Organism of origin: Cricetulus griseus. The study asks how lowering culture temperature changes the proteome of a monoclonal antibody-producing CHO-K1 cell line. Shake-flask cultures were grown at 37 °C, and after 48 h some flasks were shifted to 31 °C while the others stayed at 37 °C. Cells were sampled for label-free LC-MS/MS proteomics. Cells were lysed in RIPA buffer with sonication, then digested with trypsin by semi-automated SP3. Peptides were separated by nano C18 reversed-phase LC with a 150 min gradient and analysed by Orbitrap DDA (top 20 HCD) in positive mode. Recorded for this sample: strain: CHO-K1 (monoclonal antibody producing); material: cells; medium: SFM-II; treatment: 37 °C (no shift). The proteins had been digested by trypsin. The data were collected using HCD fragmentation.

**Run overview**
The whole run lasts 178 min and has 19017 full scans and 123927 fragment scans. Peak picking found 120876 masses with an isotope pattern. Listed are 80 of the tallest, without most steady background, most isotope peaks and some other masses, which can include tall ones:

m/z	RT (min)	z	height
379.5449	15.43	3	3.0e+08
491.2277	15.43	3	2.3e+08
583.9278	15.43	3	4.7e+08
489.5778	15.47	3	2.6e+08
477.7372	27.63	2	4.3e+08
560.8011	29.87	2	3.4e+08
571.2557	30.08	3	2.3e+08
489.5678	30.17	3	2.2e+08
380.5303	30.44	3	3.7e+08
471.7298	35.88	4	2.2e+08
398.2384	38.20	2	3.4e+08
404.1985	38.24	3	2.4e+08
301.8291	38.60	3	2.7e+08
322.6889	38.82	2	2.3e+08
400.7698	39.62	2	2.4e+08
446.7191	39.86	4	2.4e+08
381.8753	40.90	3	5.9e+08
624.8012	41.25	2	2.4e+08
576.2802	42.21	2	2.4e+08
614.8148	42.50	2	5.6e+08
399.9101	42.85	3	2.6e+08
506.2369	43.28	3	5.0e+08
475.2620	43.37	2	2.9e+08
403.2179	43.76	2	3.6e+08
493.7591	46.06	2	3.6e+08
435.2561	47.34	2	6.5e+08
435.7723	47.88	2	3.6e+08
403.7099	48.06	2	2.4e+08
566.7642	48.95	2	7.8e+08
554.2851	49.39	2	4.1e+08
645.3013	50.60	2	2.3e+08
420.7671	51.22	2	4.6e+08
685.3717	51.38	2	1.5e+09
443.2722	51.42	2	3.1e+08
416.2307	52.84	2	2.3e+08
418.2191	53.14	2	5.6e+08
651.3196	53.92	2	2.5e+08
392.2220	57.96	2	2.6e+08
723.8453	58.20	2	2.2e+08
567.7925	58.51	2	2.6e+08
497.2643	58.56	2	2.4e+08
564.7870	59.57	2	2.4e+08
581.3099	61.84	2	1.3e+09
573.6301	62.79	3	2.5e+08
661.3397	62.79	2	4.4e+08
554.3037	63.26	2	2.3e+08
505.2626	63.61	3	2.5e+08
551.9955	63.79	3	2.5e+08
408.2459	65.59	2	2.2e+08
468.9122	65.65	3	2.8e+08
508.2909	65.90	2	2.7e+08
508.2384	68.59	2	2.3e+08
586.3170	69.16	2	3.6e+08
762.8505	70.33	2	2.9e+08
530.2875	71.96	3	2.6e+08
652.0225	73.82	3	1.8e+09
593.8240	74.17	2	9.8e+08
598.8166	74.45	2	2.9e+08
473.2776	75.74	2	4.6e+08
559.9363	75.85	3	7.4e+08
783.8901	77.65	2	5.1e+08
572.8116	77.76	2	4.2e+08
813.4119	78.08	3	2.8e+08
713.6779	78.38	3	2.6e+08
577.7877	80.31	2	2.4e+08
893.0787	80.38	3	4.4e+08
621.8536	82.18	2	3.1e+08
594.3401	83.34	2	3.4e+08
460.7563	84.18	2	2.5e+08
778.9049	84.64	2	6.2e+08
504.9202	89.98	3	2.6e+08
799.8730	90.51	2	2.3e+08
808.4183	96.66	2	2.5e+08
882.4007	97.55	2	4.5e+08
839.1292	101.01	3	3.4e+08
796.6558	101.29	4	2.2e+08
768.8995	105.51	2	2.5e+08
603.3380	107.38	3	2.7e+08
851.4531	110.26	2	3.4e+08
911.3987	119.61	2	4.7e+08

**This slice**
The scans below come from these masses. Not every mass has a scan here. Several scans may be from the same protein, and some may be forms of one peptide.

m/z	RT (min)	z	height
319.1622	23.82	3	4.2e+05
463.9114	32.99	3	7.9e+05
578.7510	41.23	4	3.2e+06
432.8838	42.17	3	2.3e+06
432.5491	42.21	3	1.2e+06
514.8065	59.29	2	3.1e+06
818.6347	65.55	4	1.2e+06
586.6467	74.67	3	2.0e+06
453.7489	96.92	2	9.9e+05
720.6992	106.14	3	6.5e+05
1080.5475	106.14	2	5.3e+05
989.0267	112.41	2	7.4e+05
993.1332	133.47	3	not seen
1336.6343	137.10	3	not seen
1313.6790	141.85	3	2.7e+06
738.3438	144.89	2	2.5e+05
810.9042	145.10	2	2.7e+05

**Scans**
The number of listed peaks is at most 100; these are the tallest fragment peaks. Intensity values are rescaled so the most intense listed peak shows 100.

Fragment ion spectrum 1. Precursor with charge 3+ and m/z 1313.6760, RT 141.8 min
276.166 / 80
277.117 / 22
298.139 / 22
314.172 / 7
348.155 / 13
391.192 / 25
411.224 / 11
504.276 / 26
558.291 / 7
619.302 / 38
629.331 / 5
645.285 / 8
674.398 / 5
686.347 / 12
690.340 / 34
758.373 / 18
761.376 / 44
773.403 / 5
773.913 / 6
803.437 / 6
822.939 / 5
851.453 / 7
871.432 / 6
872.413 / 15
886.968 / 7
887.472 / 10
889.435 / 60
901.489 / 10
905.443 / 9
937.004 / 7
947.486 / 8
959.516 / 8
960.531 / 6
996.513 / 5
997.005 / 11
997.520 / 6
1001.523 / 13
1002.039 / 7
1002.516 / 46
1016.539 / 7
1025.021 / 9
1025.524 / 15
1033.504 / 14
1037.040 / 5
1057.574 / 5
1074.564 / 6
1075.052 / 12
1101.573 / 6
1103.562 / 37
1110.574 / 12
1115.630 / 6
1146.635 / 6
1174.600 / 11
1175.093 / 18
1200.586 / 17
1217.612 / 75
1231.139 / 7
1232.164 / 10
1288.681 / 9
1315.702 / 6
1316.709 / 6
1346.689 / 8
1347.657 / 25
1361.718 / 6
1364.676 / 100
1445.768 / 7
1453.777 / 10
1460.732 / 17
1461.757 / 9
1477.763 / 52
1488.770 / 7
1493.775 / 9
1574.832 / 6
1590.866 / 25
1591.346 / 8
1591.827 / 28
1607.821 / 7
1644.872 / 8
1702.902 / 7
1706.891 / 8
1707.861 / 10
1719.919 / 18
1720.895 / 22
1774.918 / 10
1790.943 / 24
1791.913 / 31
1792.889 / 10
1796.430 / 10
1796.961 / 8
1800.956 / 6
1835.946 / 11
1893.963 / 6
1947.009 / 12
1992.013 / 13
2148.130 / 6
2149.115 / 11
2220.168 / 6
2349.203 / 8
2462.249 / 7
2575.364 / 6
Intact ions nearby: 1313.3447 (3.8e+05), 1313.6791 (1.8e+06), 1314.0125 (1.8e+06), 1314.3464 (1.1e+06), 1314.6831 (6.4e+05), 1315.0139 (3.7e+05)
Proposed peptide: FEAPEALFQPHLIS[Formyl]VEGVGVAELLFNTIQAADIDTR (confidence 80%); alternatively FEAPEALFQPHLINVEGVGVAELLFNTIQAADIDTR picked at isotope +1 (confidence 5%)
The fragments do not clearly separate these candidates.
From: a variant or close relative of Actin-related protein 2 (LOC118237649, A0A8C2QJM9), if the peptide is right
Assignments for the first candidate:
m/z 276.166: y2
m/z 277.117: b2
m/z 298.139: internal EAP
m/z 314.172: internal EAL
m/z 348.155: b3
m/z 391.192: y3
m/z 411.224: internal PEAL
m/z 504.276: y4
m/z 558.291: internal PEALF
m/z 619.302: y5
m/z 645.285: b6
m/z 686.347: internal PEALFQ
m/z 690.340: y6
m/z 758.373: b7
m/z 761.376: y7
m/z 851.453: y15-H2O²⁺
m/z 871.432: y8-H2O
m/z 872.413: y8-NH3
m/z 886.968: y16-H2O²⁺
m/z 887.472: y16-NH3²⁺
m/z 889.435: y8
m/z 905.443: b8
m/z 937.004: y17-NH3²⁺
m/z 947.486: b17²⁺
m/z 997.005: b18²⁺
m/z 1002.516: y9
m/z 1025.524: b19²⁺
m/z 1033.504: b9
m/z 1075.052: b20²⁺
m/z 1101.573: b21-H2O²⁺
m/z 1103.562: y10
m/z 1110.574: b21²⁺
m/z 1175.093: b22²⁺
m/z 1200.586: y11-NH3
m/z 1217.612: y11
m/z 1346.689: y12-H2O
m/z 1347.657: y12-NH3
m/z 1361.718: b25²⁺
m/z 1364.676: y12
m/z 1453.777: y27²⁺
m/z 1460.732: y13-NH3
m/z 1477.763: y13
m/z 1493.775: b13
m/z 1590.866: y14
m/z 1591.346: y29²⁺
m/z 1707.861: b15
m/z 1719.919: y15
m/z 1774.918: b33²⁺
m/z 1790.943: y16
m/z 1796.430: y33²⁺
m/z 1893.963: b17
m/z 1947.009: y18
m/z 2149.115: b20
m/z 2220.168: b21
m/z 2349.203: b22
m/z 2462.249: b23
m/z 2575.364: b24

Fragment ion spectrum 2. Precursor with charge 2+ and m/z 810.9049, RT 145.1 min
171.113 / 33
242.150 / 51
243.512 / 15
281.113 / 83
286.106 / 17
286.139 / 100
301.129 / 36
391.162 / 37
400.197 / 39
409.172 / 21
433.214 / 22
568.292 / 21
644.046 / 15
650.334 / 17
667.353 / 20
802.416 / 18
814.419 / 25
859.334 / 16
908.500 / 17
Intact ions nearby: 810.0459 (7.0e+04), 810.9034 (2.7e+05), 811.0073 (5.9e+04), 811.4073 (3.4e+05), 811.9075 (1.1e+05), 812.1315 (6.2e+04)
Proposed peptide: GLDFPAVNWVLQFD (confidence 90%)
From: ATP-dependent RNA helicase (Ddx10, G3HFP5)
Assignments:
m/z 171.113: b2
m/z 242.150: internal LQ
m/z 281.113: y2
m/z 286.139: b3
m/z 301.129: internal NW
m/z 391.162: y3-H2O
m/z 400.197: internal VNW
m/z 409.172: y3
m/z 433.214: b4
m/z 568.292: internal PAVNW
m/z 667.353: internal PAVNWV
m/z 814.419: b8

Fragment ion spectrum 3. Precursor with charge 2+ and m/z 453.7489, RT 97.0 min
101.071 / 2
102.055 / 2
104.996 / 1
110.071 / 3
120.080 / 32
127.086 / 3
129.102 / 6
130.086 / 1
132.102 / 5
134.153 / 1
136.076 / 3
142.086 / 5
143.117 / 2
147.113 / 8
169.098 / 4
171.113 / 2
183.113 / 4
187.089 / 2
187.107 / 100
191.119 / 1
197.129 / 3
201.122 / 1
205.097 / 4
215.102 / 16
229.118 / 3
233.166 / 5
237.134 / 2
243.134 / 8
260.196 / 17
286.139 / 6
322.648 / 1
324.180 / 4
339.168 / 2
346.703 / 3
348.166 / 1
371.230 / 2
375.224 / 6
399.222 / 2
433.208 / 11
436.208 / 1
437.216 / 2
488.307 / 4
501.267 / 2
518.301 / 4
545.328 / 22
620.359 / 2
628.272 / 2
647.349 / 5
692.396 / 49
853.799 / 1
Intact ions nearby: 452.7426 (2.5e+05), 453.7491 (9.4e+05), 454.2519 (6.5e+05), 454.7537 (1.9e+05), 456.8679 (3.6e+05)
Proposed peptide: DVFGLDLK (confidence 99%)
From: ATP-dependent RNA helicase (Ddx10, G3HFP5)
Assignments:
m/z 120.080: imm F
m/z 129.102: y1-H2O
m/z 130.086: y1-NH3
m/z 143.117: internal GL-CO
m/z 147.113: y1
m/z 171.113: internal GL
m/z 187.107: a2
m/z 201.122: internal LD-CO
m/z 205.097: internal FG
m/z 215.102: b2
m/z 229.118: internal LD
m/z 260.196: y2
m/z 286.139: internal GLD
m/z 346.703: y6²⁺
m/z 375.224: y3
m/z 399.222: internal GLDL
m/z 433.208: internal FGLD
m/z 488.307: y4
m/z 545.328: y5
m/z 692.396: y6

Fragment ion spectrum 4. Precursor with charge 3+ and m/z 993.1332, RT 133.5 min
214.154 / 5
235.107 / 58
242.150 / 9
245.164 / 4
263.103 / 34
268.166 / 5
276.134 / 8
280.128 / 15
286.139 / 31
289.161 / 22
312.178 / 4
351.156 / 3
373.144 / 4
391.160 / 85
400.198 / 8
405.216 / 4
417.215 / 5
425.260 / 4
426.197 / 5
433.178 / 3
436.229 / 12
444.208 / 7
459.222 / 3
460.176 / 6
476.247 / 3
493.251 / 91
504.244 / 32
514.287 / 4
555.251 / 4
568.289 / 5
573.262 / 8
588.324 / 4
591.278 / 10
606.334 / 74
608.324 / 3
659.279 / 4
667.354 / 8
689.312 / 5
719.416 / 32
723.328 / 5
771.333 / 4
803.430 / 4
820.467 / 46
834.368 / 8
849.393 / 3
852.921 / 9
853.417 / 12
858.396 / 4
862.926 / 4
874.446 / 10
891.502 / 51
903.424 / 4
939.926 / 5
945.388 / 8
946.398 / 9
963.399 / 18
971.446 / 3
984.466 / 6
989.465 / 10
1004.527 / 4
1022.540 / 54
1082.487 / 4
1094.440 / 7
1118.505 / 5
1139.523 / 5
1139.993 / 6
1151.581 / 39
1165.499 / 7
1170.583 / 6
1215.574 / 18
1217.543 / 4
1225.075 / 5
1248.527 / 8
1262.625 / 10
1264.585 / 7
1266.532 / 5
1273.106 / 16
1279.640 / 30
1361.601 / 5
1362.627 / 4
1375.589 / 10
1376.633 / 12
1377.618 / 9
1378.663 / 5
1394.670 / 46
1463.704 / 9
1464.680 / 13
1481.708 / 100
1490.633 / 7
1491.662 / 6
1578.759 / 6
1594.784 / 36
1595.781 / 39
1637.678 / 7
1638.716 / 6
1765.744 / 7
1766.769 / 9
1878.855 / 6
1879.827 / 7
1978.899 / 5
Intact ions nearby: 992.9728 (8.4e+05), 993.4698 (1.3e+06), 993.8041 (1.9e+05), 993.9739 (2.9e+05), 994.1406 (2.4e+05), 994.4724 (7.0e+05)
Compared with scan 2, this peptide measures about 1356.58 Da heavier. Shared peaks include scan 2's b3. Moved by the same mass: that scan's y2 to 1637.678 (y13 here), y3 to 1765.744 (y14 here).
Proposed peptide: GLDFPAVNWVLQFDC[Carbamidomethyl]PEDANTYIHR (confidence 90%)
From: ATP-dependent RNA helicase (Ddx10, G3HFP5)
Assignments:
m/z 286.139: b3
m/z 312.178: y2
m/z 425.260: y3
m/z 588.324: y4
m/z 803.430: y6
m/z 874.446: y7
m/z 939.926: y15²⁺
m/z 989.465: y8
m/z 1082.487: y17²⁺
m/z 1118.505: y9
m/z 1139.523: y18²⁺
m/z 1215.574: y10
m/z 1264.585: y21-NH3²⁺
m/z 1273.106: y21²⁺
m/z 1375.589: y11
m/z 1490.633: y12
m/z 1637.678: y13
m/z 1765.744: y14
m/z 1878.855: y15

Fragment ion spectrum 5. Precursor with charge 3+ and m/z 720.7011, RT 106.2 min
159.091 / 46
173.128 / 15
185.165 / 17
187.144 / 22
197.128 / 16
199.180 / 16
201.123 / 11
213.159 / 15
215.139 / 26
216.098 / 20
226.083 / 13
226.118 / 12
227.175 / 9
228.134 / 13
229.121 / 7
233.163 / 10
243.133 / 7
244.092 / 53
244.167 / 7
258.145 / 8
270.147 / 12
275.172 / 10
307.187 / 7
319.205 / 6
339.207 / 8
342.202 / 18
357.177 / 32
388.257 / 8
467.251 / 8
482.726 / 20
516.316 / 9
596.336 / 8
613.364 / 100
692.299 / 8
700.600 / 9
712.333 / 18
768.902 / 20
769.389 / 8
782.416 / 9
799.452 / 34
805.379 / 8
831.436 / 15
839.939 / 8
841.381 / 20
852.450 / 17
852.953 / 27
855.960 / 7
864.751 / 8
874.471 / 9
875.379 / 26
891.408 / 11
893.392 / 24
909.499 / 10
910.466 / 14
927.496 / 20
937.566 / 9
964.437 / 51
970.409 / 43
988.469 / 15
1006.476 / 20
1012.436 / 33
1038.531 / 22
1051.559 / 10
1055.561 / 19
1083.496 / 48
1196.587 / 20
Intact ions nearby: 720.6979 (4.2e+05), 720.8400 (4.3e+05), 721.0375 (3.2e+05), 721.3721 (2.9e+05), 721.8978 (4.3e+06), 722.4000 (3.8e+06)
Proposed peptide: ITFTDEGELVQQWPQIQK (confidence 99%)
From: ATP-dependent RNA helicase (Ddx10, G3HFP5)
Assignments:
m/z 159.091: imm W
m/z 187.144: a2
m/z 197.128: b2-H2O
m/z 215.139: b2
m/z 258.145: y2-NH3
m/z 275.172: y2
m/z 307.187: y5²⁺
m/z 342.202: internal ELV
m/z 388.257: y3
m/z 516.316: y4
m/z 596.336: y5-NH3
m/z 613.364: y5
m/z 782.416: y6-NH3
m/z 799.452: y6
m/z 875.379: b8-H2O
m/z 893.392: b8
m/z 927.496: y7
m/z 988.469: b9-H2O
m/z 1006.476: b9
m/z 1038.531: y8-NH3
m/z 1055.561: y8
Looks chimeric with: NELLEEFMDTAK (2+, m/z 720.34): b2 244.092, b3 357.177, y6 712.333, y7 841.381, y10 1196.587

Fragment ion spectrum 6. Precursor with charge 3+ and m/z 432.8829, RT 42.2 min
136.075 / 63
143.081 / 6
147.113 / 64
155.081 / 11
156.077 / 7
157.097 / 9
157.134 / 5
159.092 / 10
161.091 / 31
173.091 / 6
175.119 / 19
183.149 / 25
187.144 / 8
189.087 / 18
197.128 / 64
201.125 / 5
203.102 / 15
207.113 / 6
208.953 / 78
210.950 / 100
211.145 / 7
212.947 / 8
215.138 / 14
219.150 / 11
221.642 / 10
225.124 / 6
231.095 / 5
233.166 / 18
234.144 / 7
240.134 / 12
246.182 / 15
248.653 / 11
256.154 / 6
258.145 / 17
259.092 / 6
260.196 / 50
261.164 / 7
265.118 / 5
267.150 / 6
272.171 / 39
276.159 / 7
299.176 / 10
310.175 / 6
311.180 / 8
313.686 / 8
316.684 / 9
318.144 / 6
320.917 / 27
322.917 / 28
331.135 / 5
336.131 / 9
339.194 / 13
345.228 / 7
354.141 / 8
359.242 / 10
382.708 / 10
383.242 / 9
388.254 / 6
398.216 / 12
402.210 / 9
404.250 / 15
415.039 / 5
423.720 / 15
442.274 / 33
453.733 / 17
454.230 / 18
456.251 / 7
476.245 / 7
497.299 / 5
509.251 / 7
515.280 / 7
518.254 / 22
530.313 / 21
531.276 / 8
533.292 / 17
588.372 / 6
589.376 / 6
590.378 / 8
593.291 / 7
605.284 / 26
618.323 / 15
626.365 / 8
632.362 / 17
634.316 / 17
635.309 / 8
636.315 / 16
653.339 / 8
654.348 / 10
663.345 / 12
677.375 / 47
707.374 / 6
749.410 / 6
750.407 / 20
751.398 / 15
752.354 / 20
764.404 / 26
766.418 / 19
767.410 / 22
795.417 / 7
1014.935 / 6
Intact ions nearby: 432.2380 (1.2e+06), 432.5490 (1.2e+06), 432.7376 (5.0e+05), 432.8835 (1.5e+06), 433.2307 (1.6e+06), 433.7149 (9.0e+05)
Proposed peptide: ELEEYVEKEK picked at isotope +1 (confidence 99%)
From: Cleavage and polyadenylation specificity factor subunit 2 (Cpsf2, A0A9J7JTB4)
Assignments:
m/z 136.075: imm Y
m/z 147.113: y1
m/z 215.138: a2
m/z 225.124: b2-H2O
m/z 258.145: y2-H2O
m/z 267.150: y4²⁺
m/z 316.684: y5²⁺
m/z 398.216: y6²⁺
m/z 404.250: y3
m/z 453.733: y7-H2O²⁺
m/z 454.230: y7-H2O²⁺ iso1
m/z 515.280: y4-H2O
m/z 518.254: y8-H2O²⁺
m/z 533.292: y4
m/z 632.362: y5
m/z 795.417: y6

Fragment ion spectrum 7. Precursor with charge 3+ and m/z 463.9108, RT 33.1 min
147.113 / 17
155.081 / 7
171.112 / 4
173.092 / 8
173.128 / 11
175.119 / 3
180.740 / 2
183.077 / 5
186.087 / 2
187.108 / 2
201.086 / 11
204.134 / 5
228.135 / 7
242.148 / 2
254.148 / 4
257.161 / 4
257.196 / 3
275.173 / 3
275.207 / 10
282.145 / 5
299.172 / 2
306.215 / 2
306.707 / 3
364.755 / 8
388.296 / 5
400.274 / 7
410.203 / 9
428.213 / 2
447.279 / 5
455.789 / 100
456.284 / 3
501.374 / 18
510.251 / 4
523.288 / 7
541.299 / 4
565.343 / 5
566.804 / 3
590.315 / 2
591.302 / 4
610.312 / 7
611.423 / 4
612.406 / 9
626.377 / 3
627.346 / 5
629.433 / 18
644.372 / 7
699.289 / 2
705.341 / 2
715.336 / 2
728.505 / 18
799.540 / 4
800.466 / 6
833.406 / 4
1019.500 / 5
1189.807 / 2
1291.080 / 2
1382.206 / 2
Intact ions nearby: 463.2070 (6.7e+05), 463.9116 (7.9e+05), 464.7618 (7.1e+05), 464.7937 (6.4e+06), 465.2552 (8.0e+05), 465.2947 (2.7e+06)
Proposed peptide: AVSISVQDKEGEK (confidence 90%)
From: Putative UPF0368 protein Cxorf26 like protein (H671_xg20247, A0A061HUS1)
Assignments:
m/z 147.113: y1
m/z 171.112: b2
m/z 510.251: y9²⁺
m/z 590.315: y5
m/z 610.312: y11²⁺
m/z 705.341: y6
m/z 833.406: y7
m/z 1019.500: y9
Looks chimeric with: EAVQLLKK (2+, m/z 464.79): b2 201.086, y2 275.207, b4 428.213, y4 501.374, b5 541.299, y5 629.433, y6 728.505, y7 799.540

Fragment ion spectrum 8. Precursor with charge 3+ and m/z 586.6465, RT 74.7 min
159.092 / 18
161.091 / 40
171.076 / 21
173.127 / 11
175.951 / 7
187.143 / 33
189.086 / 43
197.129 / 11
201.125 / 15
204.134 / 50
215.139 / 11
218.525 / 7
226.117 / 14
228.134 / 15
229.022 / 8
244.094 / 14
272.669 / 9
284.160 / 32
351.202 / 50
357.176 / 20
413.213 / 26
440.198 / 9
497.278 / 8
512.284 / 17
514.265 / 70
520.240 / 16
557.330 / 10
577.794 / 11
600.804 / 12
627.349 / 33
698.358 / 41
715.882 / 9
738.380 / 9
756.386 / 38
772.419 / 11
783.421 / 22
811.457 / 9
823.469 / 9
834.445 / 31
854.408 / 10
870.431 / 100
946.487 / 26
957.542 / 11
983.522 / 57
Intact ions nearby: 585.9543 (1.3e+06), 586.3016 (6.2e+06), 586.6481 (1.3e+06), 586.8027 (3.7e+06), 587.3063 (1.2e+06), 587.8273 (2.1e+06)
Proposed peptide: LSLKDPEYIWVHEK picked at isotope +1 (confidence 99%)
From: ATP-dependent RNA helicase (Ddx10, G3HFP5)
Assignments:
m/z 159.092: imm W
m/z 173.127: a2
m/z 201.125: b2
m/z 413.213: y3
m/z 512.284: y4
m/z 557.330: b5
m/z 600.804: y9²⁺
m/z 698.358: y5
m/z 783.421: b7
m/z 811.457: y6
m/z 946.487: b8

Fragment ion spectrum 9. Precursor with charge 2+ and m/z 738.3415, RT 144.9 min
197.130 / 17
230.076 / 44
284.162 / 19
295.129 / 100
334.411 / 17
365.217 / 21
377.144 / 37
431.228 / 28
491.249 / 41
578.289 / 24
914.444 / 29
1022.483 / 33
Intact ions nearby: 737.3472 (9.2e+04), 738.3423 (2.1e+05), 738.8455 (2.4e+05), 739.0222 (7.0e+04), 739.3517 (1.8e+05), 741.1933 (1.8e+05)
Proposed peptide: DNFFQVFSPVFE (confidence 90%)
From: DnaJ homolog subfamily C member 2 (Dnajc2, A0A8C2LE85)
Assignments:
m/z 197.130: internal PV
m/z 230.076: b2
m/z 284.162: internal SPV
m/z 295.129: y2
m/z 377.144: b3
m/z 431.228: internal VFSP
m/z 491.249: y4

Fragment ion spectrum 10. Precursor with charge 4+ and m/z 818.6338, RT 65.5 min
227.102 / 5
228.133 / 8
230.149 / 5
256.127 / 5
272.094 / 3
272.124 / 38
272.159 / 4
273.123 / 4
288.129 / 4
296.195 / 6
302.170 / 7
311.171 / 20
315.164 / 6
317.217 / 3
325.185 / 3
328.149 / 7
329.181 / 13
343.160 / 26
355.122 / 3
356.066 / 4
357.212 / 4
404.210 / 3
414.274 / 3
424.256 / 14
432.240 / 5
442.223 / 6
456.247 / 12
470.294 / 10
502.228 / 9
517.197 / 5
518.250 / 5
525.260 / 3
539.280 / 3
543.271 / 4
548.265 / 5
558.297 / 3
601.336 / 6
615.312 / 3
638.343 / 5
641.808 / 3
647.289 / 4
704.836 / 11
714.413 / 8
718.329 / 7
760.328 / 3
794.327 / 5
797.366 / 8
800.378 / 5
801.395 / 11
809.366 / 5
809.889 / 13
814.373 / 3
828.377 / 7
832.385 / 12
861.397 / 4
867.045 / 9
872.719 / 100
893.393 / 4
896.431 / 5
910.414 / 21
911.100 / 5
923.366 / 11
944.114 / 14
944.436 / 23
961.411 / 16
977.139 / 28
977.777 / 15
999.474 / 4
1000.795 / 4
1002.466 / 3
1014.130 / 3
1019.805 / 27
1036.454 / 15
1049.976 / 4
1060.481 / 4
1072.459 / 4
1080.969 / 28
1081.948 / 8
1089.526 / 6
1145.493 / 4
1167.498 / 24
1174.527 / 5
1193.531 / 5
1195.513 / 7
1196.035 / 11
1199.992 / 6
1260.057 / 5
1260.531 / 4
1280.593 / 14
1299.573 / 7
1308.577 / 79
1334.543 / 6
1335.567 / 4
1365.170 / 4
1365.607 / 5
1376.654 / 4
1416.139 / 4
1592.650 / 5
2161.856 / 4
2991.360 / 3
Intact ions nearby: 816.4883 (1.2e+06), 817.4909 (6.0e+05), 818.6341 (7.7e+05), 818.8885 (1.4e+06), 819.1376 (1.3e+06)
Proposed peptide: DVGAVTIPETKPEDVKEEC[Carbamidomethyl]NVENAENGEAK (confidence 99%)
From: High-mobility group nucleosome binding domain 5 (Hmgn5, G3I1P6)
Assignments:
m/z 227.102: internal PE
m/z 228.133: internal VGA
m/z 230.149: internal TK
m/z 272.124: b3
m/z 272.159: internal AVT
m/z 315.164: a4
m/z 328.149: internal PET
m/z 329.181: y3-H2O
m/z 343.160: b4
m/z 404.210: y4
m/z 442.223: b5
m/z 518.250: y5
m/z 525.260: b6-H2O
m/z 543.271: b6
m/z 638.343: b7-H2O
m/z 647.289: y6
m/z 718.329: y7
m/z 797.366: y21³⁺
m/z 814.373: precursor-NH3⁴⁺
m/z 832.385: y8
m/z 872.719: y23³⁺
m/z 896.431: b17-NH3²⁺
m/z 910.414: y16²⁺
m/z 944.114: y25³⁺
m/z 961.411: y9
m/z 977.139: y26³⁺
m/z 1000.795: y27³⁺
m/z 1019.805: y28³⁺
m/z 1060.481: y10
m/z 1072.459: y19-NH3²⁺
m/z 1080.969: y19²⁺
m/z 1174.527: y11
m/z 1195.513: y21²⁺
m/z 1260.057: y22²⁺
m/z 1299.573: y23-H2O²⁺
m/z 1308.577: y23²⁺
m/z 1334.543: y12
m/z 1592.650: y14
Looks chimeric with: IDKLMIEMDGTENK (2+, m/z 818.89): b3 357.212, b4 470.294, y5 548.265, b5 601.336, b6 714.413, y7 794.327, y8 923.366, y9 1036.454, b9 1089.526, y10 1167.498

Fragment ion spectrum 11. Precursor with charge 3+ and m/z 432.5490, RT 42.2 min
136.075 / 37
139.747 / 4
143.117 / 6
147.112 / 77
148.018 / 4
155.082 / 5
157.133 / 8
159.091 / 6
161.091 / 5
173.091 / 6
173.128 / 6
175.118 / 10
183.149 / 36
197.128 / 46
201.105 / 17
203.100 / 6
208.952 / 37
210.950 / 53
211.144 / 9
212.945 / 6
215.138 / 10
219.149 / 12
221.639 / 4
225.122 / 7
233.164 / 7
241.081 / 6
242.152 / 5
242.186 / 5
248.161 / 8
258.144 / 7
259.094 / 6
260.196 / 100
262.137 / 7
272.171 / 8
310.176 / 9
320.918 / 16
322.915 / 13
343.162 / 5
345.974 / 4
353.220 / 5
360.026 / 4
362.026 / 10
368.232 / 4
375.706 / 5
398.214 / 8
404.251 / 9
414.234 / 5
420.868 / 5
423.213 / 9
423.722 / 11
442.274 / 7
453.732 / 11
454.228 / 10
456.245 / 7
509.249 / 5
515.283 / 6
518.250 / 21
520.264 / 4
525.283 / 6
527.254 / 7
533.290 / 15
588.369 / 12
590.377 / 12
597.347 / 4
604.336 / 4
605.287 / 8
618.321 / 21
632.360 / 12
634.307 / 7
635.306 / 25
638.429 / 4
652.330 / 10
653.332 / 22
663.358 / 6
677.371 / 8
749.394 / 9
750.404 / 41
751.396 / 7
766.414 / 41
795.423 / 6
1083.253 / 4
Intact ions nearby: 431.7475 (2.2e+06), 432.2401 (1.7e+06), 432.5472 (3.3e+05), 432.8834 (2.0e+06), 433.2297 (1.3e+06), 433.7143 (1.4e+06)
Proposed peptide: ELEEYVEKEK (confidence 99%)
From: Cleavage and polyadenylation specificity factor subunit 2 (Cpsf2, A0A9J7JTB4)
Assignments:
m/z 136.075: imm Y
m/z 147.112: y1
m/z 215.138: a2
m/z 225.122: b2-H2O
m/z 258.144: y2-H2O
m/z 398.214: y6²⁺
m/z 404.251: y3
m/z 453.732: y7-H2O²⁺
m/z 454.228: y7-NH3²⁺
m/z 515.283: y4-H2O
m/z 518.250: y8-H2O²⁺
m/z 527.254: y8²⁺
m/z 533.290: y4
m/z 632.360: y5
m/z 795.423: y6

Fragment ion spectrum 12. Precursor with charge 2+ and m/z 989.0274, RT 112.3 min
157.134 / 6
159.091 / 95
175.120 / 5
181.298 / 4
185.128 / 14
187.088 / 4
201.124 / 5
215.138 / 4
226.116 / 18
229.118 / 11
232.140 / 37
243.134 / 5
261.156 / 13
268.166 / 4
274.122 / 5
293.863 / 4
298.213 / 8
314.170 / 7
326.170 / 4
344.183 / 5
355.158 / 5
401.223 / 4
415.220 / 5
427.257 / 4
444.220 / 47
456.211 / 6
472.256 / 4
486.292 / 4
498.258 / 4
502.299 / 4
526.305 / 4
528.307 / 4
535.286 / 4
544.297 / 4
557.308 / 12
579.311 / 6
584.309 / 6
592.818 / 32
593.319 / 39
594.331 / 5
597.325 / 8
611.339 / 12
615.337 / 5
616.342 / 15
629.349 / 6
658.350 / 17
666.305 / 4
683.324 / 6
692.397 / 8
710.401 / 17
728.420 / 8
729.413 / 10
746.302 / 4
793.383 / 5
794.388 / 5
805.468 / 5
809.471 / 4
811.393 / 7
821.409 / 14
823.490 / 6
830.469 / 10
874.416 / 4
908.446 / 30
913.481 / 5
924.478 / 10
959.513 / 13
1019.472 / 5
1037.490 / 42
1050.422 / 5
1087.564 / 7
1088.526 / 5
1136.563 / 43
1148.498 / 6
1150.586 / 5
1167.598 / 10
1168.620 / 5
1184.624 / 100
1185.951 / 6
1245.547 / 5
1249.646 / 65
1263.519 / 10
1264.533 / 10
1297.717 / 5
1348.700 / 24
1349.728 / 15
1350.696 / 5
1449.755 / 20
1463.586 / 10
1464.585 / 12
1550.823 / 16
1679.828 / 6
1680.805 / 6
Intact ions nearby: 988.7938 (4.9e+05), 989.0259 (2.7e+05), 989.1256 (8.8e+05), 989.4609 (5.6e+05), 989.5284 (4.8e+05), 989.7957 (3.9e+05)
Proposed peptide: LALETTVLVESYTLPDGR (confidence 99%)
From: Actin-related protein 2 (LOC118237649, A0A8C2QJM9)
Assignments:
m/z 157.134: a2
m/z 175.120: y1
m/z 185.128: b2
m/z 201.124: internal TV
m/z 215.138: internal TL
m/z 232.140: y2
m/z 243.134: internal LE
m/z 298.213: b3
m/z 314.170: internal ALE
m/z 326.170: internal LPD
m/z 344.183: internal LET
m/z 415.220: internal ALET
m/z 427.257: b4
m/z 444.220: y4
m/z 528.307: b5
m/z 557.308: y5
m/z 611.339: b6-H2O
m/z 629.349: b6
m/z 658.350: y6
m/z 710.401: b7-H2O
m/z 728.420: b7
m/z 821.409: y7
m/z 823.490: b8-H2O
m/z 908.446: y8
m/z 1019.472: y9-H2O
m/z 1037.490: y9
m/z 1136.563: y10
m/z 1249.646: y11
m/z 1348.700: y12
m/z 1449.755: y13
m/z 1550.823: y14
m/z 1679.828: y15
Looks chimeric with: VEMGTSSQNDVDMSWIPQETLNQINK (3+, m/z 988.79): b2 229.118, y2 261.156, y4 502.299, y5 616.342, y7 830.469, y8 959.513, y10 1184.624, b12 1263.519, y11 1297.717

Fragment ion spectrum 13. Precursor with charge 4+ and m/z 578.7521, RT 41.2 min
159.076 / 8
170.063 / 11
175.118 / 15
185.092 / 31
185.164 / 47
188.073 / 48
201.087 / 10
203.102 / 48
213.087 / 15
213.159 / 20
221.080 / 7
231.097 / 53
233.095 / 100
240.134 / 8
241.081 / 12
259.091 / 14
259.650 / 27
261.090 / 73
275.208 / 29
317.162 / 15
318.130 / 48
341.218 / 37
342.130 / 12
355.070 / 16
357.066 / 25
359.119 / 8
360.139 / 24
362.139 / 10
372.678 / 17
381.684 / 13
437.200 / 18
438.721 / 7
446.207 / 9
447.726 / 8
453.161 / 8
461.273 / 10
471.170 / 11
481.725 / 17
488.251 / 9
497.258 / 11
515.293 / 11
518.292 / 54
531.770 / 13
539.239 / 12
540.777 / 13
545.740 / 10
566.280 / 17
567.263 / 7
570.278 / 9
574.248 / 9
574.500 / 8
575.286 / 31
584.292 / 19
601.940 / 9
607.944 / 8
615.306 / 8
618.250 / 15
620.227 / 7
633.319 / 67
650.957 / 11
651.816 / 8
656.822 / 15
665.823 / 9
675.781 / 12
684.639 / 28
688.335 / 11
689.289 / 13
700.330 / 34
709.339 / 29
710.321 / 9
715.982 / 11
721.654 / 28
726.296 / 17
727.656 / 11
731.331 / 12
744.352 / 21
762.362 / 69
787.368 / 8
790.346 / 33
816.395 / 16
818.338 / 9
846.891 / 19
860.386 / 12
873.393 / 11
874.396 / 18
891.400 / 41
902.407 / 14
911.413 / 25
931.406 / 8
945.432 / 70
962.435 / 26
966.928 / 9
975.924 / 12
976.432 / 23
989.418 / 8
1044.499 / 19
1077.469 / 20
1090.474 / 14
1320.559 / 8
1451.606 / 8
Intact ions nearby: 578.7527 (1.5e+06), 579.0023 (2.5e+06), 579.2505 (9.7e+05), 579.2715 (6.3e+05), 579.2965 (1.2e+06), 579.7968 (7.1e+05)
Proposed peptide: METEEIKMNEDAEEDGGEKK (confidence 99%)
From: High-mobility group nucleosome binding domain 5 (Hmgn5, G3I1P6)
Assignments:
m/z 201.087: internal AE
m/z 203.102: internal ET-CO
m/z 213.087: internal ET-H2O
m/z 231.097: internal ET
m/z 233.095: a2
m/z 241.081: internal EE-H2O
m/z 259.091: internal EE
m/z 259.650: y5²⁺
m/z 261.090: b2
m/z 275.208: y2
m/z 317.162: y6²⁺
m/z 342.130: internal ETE-H2O
m/z 359.119: internal NED
m/z 360.139: internal ETE
m/z 362.139: b3
m/z 372.678: y7-H2O²⁺
m/z 381.684: y7²⁺
m/z 437.200: y8-H2O²⁺
m/z 446.207: y8²⁺
m/z 461.273: y4
m/z 481.725: y9²⁺
m/z 518.292: y5
m/z 539.239: y10²⁺
m/z 574.248: precursor-H2O⁴⁺
m/z 574.500: precursor-NH3⁴⁺
m/z 607.944: y16³⁺
m/z 615.306: y6-H2O
m/z 620.227: b5
m/z 633.319: y6
m/z 650.957: y17³⁺
m/z 675.781: b11²⁺
m/z 684.639: y18³⁺
m/z 726.296: y13²⁺
m/z 727.656: y19³⁺
m/z 744.352: y7-H2O
m/z 762.362: y7
m/z 790.346: y14²⁺
m/z 846.891: y15²⁺
m/z 873.393: y8-H2O
m/z 891.400: y8
m/z 902.407: y16-H2O²⁺
m/z 911.413: y16²⁺
m/z 962.435: y9
m/z 966.928: y17-H2O²⁺
m/z 975.924: y17²⁺
m/z 976.432: y17²⁺ iso1
m/z 1077.469: y10
m/z 1320.559: y12
m/z 1451.606: y13
Looks chimeric with: IVEQDTMPPK (2+, m/z 579.30): b2 213.159, y3 341.218, y6 688.335, y7 816.395, y8 945.432, y9 1044.499

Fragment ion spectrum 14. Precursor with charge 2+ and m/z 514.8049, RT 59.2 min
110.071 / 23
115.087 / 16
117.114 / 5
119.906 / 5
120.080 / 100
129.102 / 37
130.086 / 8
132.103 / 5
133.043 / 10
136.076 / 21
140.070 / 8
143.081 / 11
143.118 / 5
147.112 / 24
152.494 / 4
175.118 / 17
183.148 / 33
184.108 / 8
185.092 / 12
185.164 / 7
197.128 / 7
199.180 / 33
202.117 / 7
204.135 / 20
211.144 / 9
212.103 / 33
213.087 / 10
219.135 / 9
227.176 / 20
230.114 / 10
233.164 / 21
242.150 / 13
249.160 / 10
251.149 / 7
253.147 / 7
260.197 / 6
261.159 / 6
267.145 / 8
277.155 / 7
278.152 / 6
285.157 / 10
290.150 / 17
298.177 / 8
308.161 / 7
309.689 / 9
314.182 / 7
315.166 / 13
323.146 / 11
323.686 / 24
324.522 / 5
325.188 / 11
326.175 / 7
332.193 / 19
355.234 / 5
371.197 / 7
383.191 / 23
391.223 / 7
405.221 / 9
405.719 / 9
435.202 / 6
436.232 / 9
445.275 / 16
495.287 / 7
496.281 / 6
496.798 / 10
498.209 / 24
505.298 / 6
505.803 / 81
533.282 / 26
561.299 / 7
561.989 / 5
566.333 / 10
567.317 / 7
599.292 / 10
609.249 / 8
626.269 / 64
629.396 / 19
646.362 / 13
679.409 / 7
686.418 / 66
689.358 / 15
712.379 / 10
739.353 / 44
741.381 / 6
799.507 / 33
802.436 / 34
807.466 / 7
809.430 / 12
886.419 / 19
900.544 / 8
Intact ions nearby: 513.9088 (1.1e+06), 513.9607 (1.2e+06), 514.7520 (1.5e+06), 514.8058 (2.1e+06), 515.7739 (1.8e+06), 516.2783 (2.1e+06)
Proposed peptide: QTIGLALQGK (confidence 99%)
From: ATP-dependent RNA helicase (Ddx10, G3HFP5)
Assignments:
m/z 129.102: y1-H2O
m/z 130.086: y1-NH3
m/z 147.112: y1
m/z 202.117: a2
m/z 204.135: y2
m/z 212.103: b2-H2O
m/z 213.087: b2-NH3
m/z 230.114: b2
m/z 242.150: internal GLA
m/z 314.182: y3-H2O
m/z 315.166: y3-NH3
m/z 325.188: b3-H2O
m/z 326.175: b3-NH3
m/z 332.193: y3
m/z 355.234: internal IGLA
m/z 383.191: b4-NH3
m/z 445.275: y4
m/z 495.287: b5-H2O
m/z 496.281: b5-NH3
m/z 505.803: precursor-H2O²⁺
m/z 566.333: b6-H2O
m/z 567.317: b6-NH3
m/z 629.396: y6
m/z 679.409: b7-H2O
m/z 686.418: y7
m/z 799.507: y8
m/z 807.466: b8-H2O
m/z 900.544: y9

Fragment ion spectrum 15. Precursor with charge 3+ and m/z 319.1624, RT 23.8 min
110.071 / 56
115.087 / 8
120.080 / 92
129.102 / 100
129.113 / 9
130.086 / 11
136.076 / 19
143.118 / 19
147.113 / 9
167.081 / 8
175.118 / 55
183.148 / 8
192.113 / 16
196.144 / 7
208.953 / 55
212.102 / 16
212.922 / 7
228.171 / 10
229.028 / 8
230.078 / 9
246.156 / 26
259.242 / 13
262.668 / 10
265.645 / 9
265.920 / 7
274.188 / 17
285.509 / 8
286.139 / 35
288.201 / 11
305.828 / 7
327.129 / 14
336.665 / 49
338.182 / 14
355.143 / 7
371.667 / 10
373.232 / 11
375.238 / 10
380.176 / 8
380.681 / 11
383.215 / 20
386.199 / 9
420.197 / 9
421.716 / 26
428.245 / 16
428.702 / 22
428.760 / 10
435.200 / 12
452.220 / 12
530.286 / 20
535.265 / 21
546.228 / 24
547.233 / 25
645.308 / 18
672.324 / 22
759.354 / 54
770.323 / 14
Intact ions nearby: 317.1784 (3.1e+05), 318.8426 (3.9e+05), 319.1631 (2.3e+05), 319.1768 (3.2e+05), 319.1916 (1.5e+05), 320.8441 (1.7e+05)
Proposed peptide: VPNDFHAR (confidence 99%)
From: tRNA pseudouridine synthase (H671_2g6112, A0A061IHN9)
Assignments:
m/z 110.071: imm H
m/z 120.080: imm F
m/z 129.113: imm R
m/z 175.118: y1
m/z 192.113: y3²⁺
m/z 246.156: y2
m/z 265.645: y4²⁺
m/z 286.139: y7³⁺
m/z 327.129: internal PND
m/z 371.667: y6-NH3²⁺
m/z 380.176: y6²⁺
m/z 383.215: y3
m/z 420.197: y7-NH3²⁺
m/z 428.702: y7²⁺
m/z 530.286: y4
m/z 645.308: y5
m/z 759.354: y6

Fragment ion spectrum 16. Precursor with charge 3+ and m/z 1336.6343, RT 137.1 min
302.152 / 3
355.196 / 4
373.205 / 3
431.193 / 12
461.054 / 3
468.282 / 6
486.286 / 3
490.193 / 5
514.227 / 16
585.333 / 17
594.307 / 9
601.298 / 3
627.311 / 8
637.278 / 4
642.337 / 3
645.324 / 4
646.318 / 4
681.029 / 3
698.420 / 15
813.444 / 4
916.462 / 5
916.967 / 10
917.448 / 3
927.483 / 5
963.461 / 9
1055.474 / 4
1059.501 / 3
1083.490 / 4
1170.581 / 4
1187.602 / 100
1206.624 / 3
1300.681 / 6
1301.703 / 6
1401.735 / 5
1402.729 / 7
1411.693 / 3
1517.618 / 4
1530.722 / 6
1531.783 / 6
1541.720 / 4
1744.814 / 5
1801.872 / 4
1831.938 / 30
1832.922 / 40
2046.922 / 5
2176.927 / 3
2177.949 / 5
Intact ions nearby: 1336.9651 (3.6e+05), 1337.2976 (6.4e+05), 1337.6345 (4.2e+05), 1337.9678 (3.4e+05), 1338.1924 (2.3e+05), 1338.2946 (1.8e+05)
Proposed peptide: TLSAISSSTDPTSYEGFGPFMPGFETIPYNDLPALER (confidence 90%)
From: Ornithine aminotransferase (Oat, G3HVE0)
Assignments:
m/z 302.152: internal FGP
m/z 355.196: b4-H2O
m/z 373.205: b4
m/z 431.193: internal PGFE
m/z 468.282: b5-H2O
m/z 486.286: b5
m/z 490.193: internal PYND
m/z 585.333: y5
m/z 594.307: y10²⁺
m/z 642.337: b7-H2O
m/z 645.324: internal PGFETI
m/z 698.420: y6
m/z 813.444: y7
m/z 916.462: y16²⁺
m/z 916.967: y16²⁺ iso1
m/z 927.483: y8
m/z 963.461: b10
m/z 1170.581: y10-NH3
m/z 1187.602: y10
m/z 1300.681: y11
m/z 1401.735: y12
m/z 1402.729: y12 iso1
m/z 1744.814: b17
m/z 1831.938: y16

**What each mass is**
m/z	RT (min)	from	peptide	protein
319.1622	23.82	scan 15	VPNDFHAR	tRNA pseudouridine synthase (A0A061IHN9)
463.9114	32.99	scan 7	AVSISVQDKEGEK	Putative UPF0368 protein Cxorf26 like protein (A0A061HUS1)
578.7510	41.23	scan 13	METEEIKMNEDAEEDGGEKK	Hmgn5
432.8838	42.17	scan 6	ELEEYVEKEK picked at isotope +1	Cpsf2
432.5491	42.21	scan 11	ELEEYVEKEK	Cpsf2
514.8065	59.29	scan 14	QTIGLALQGK	Ddx10
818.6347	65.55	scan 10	DVGAVTIPETKPEDVKEEC[Carbamidomethyl]NVENAENGEAK	Hmgn5
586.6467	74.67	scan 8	LSLKDPEYIWVHEK picked at isotope +1	Ddx10
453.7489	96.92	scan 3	DVFGLDLK	Ddx10
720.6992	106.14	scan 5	ITFTDEGELVQQWPQIQK	Ddx10
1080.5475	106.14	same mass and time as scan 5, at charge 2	ITFTDEGELVQQWPQIQK	Ddx10
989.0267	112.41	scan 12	LALETTVLVESYTLPDGR	Actin-related protein 2 (A0A8C2QJM9)
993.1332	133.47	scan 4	GLDFPAVNWVLQFDC[Carbamidomethyl]PEDANTYIHR	Ddx10
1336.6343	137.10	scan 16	TLSAISSSTDPTSYEGFGPFMPGFETIPYNDLPALER	Oat
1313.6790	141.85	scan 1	FEAPEALFQPHLIS[Formyl]VEGVGVAELLFNTIQAADIDTR (uncertain)	a variant or close relative of Actin-related protein 2 (A0A8C2QJM9), if the peptide is right
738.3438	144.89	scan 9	DNFFQVFSPVFE	Dnajc2
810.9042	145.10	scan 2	GLDFPAVNWVLQFD	Ddx10

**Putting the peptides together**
- Scans 2, 3, 4, 5, 8 and 14: 6 peptides of ATP-dependent RNA helicase (Ddx10, G3HFP5). These scans cover residues 98-107, 266-279, 378-402, 645-652 and 691-708 of its 877 residues.
- Scans 10 and 13: 2 peptides of High-mobility group nucleosome binding domain 5 (Hmgn5, G3I1P6). These scans cover residues 55-84 and 93-112 of its 297 residues.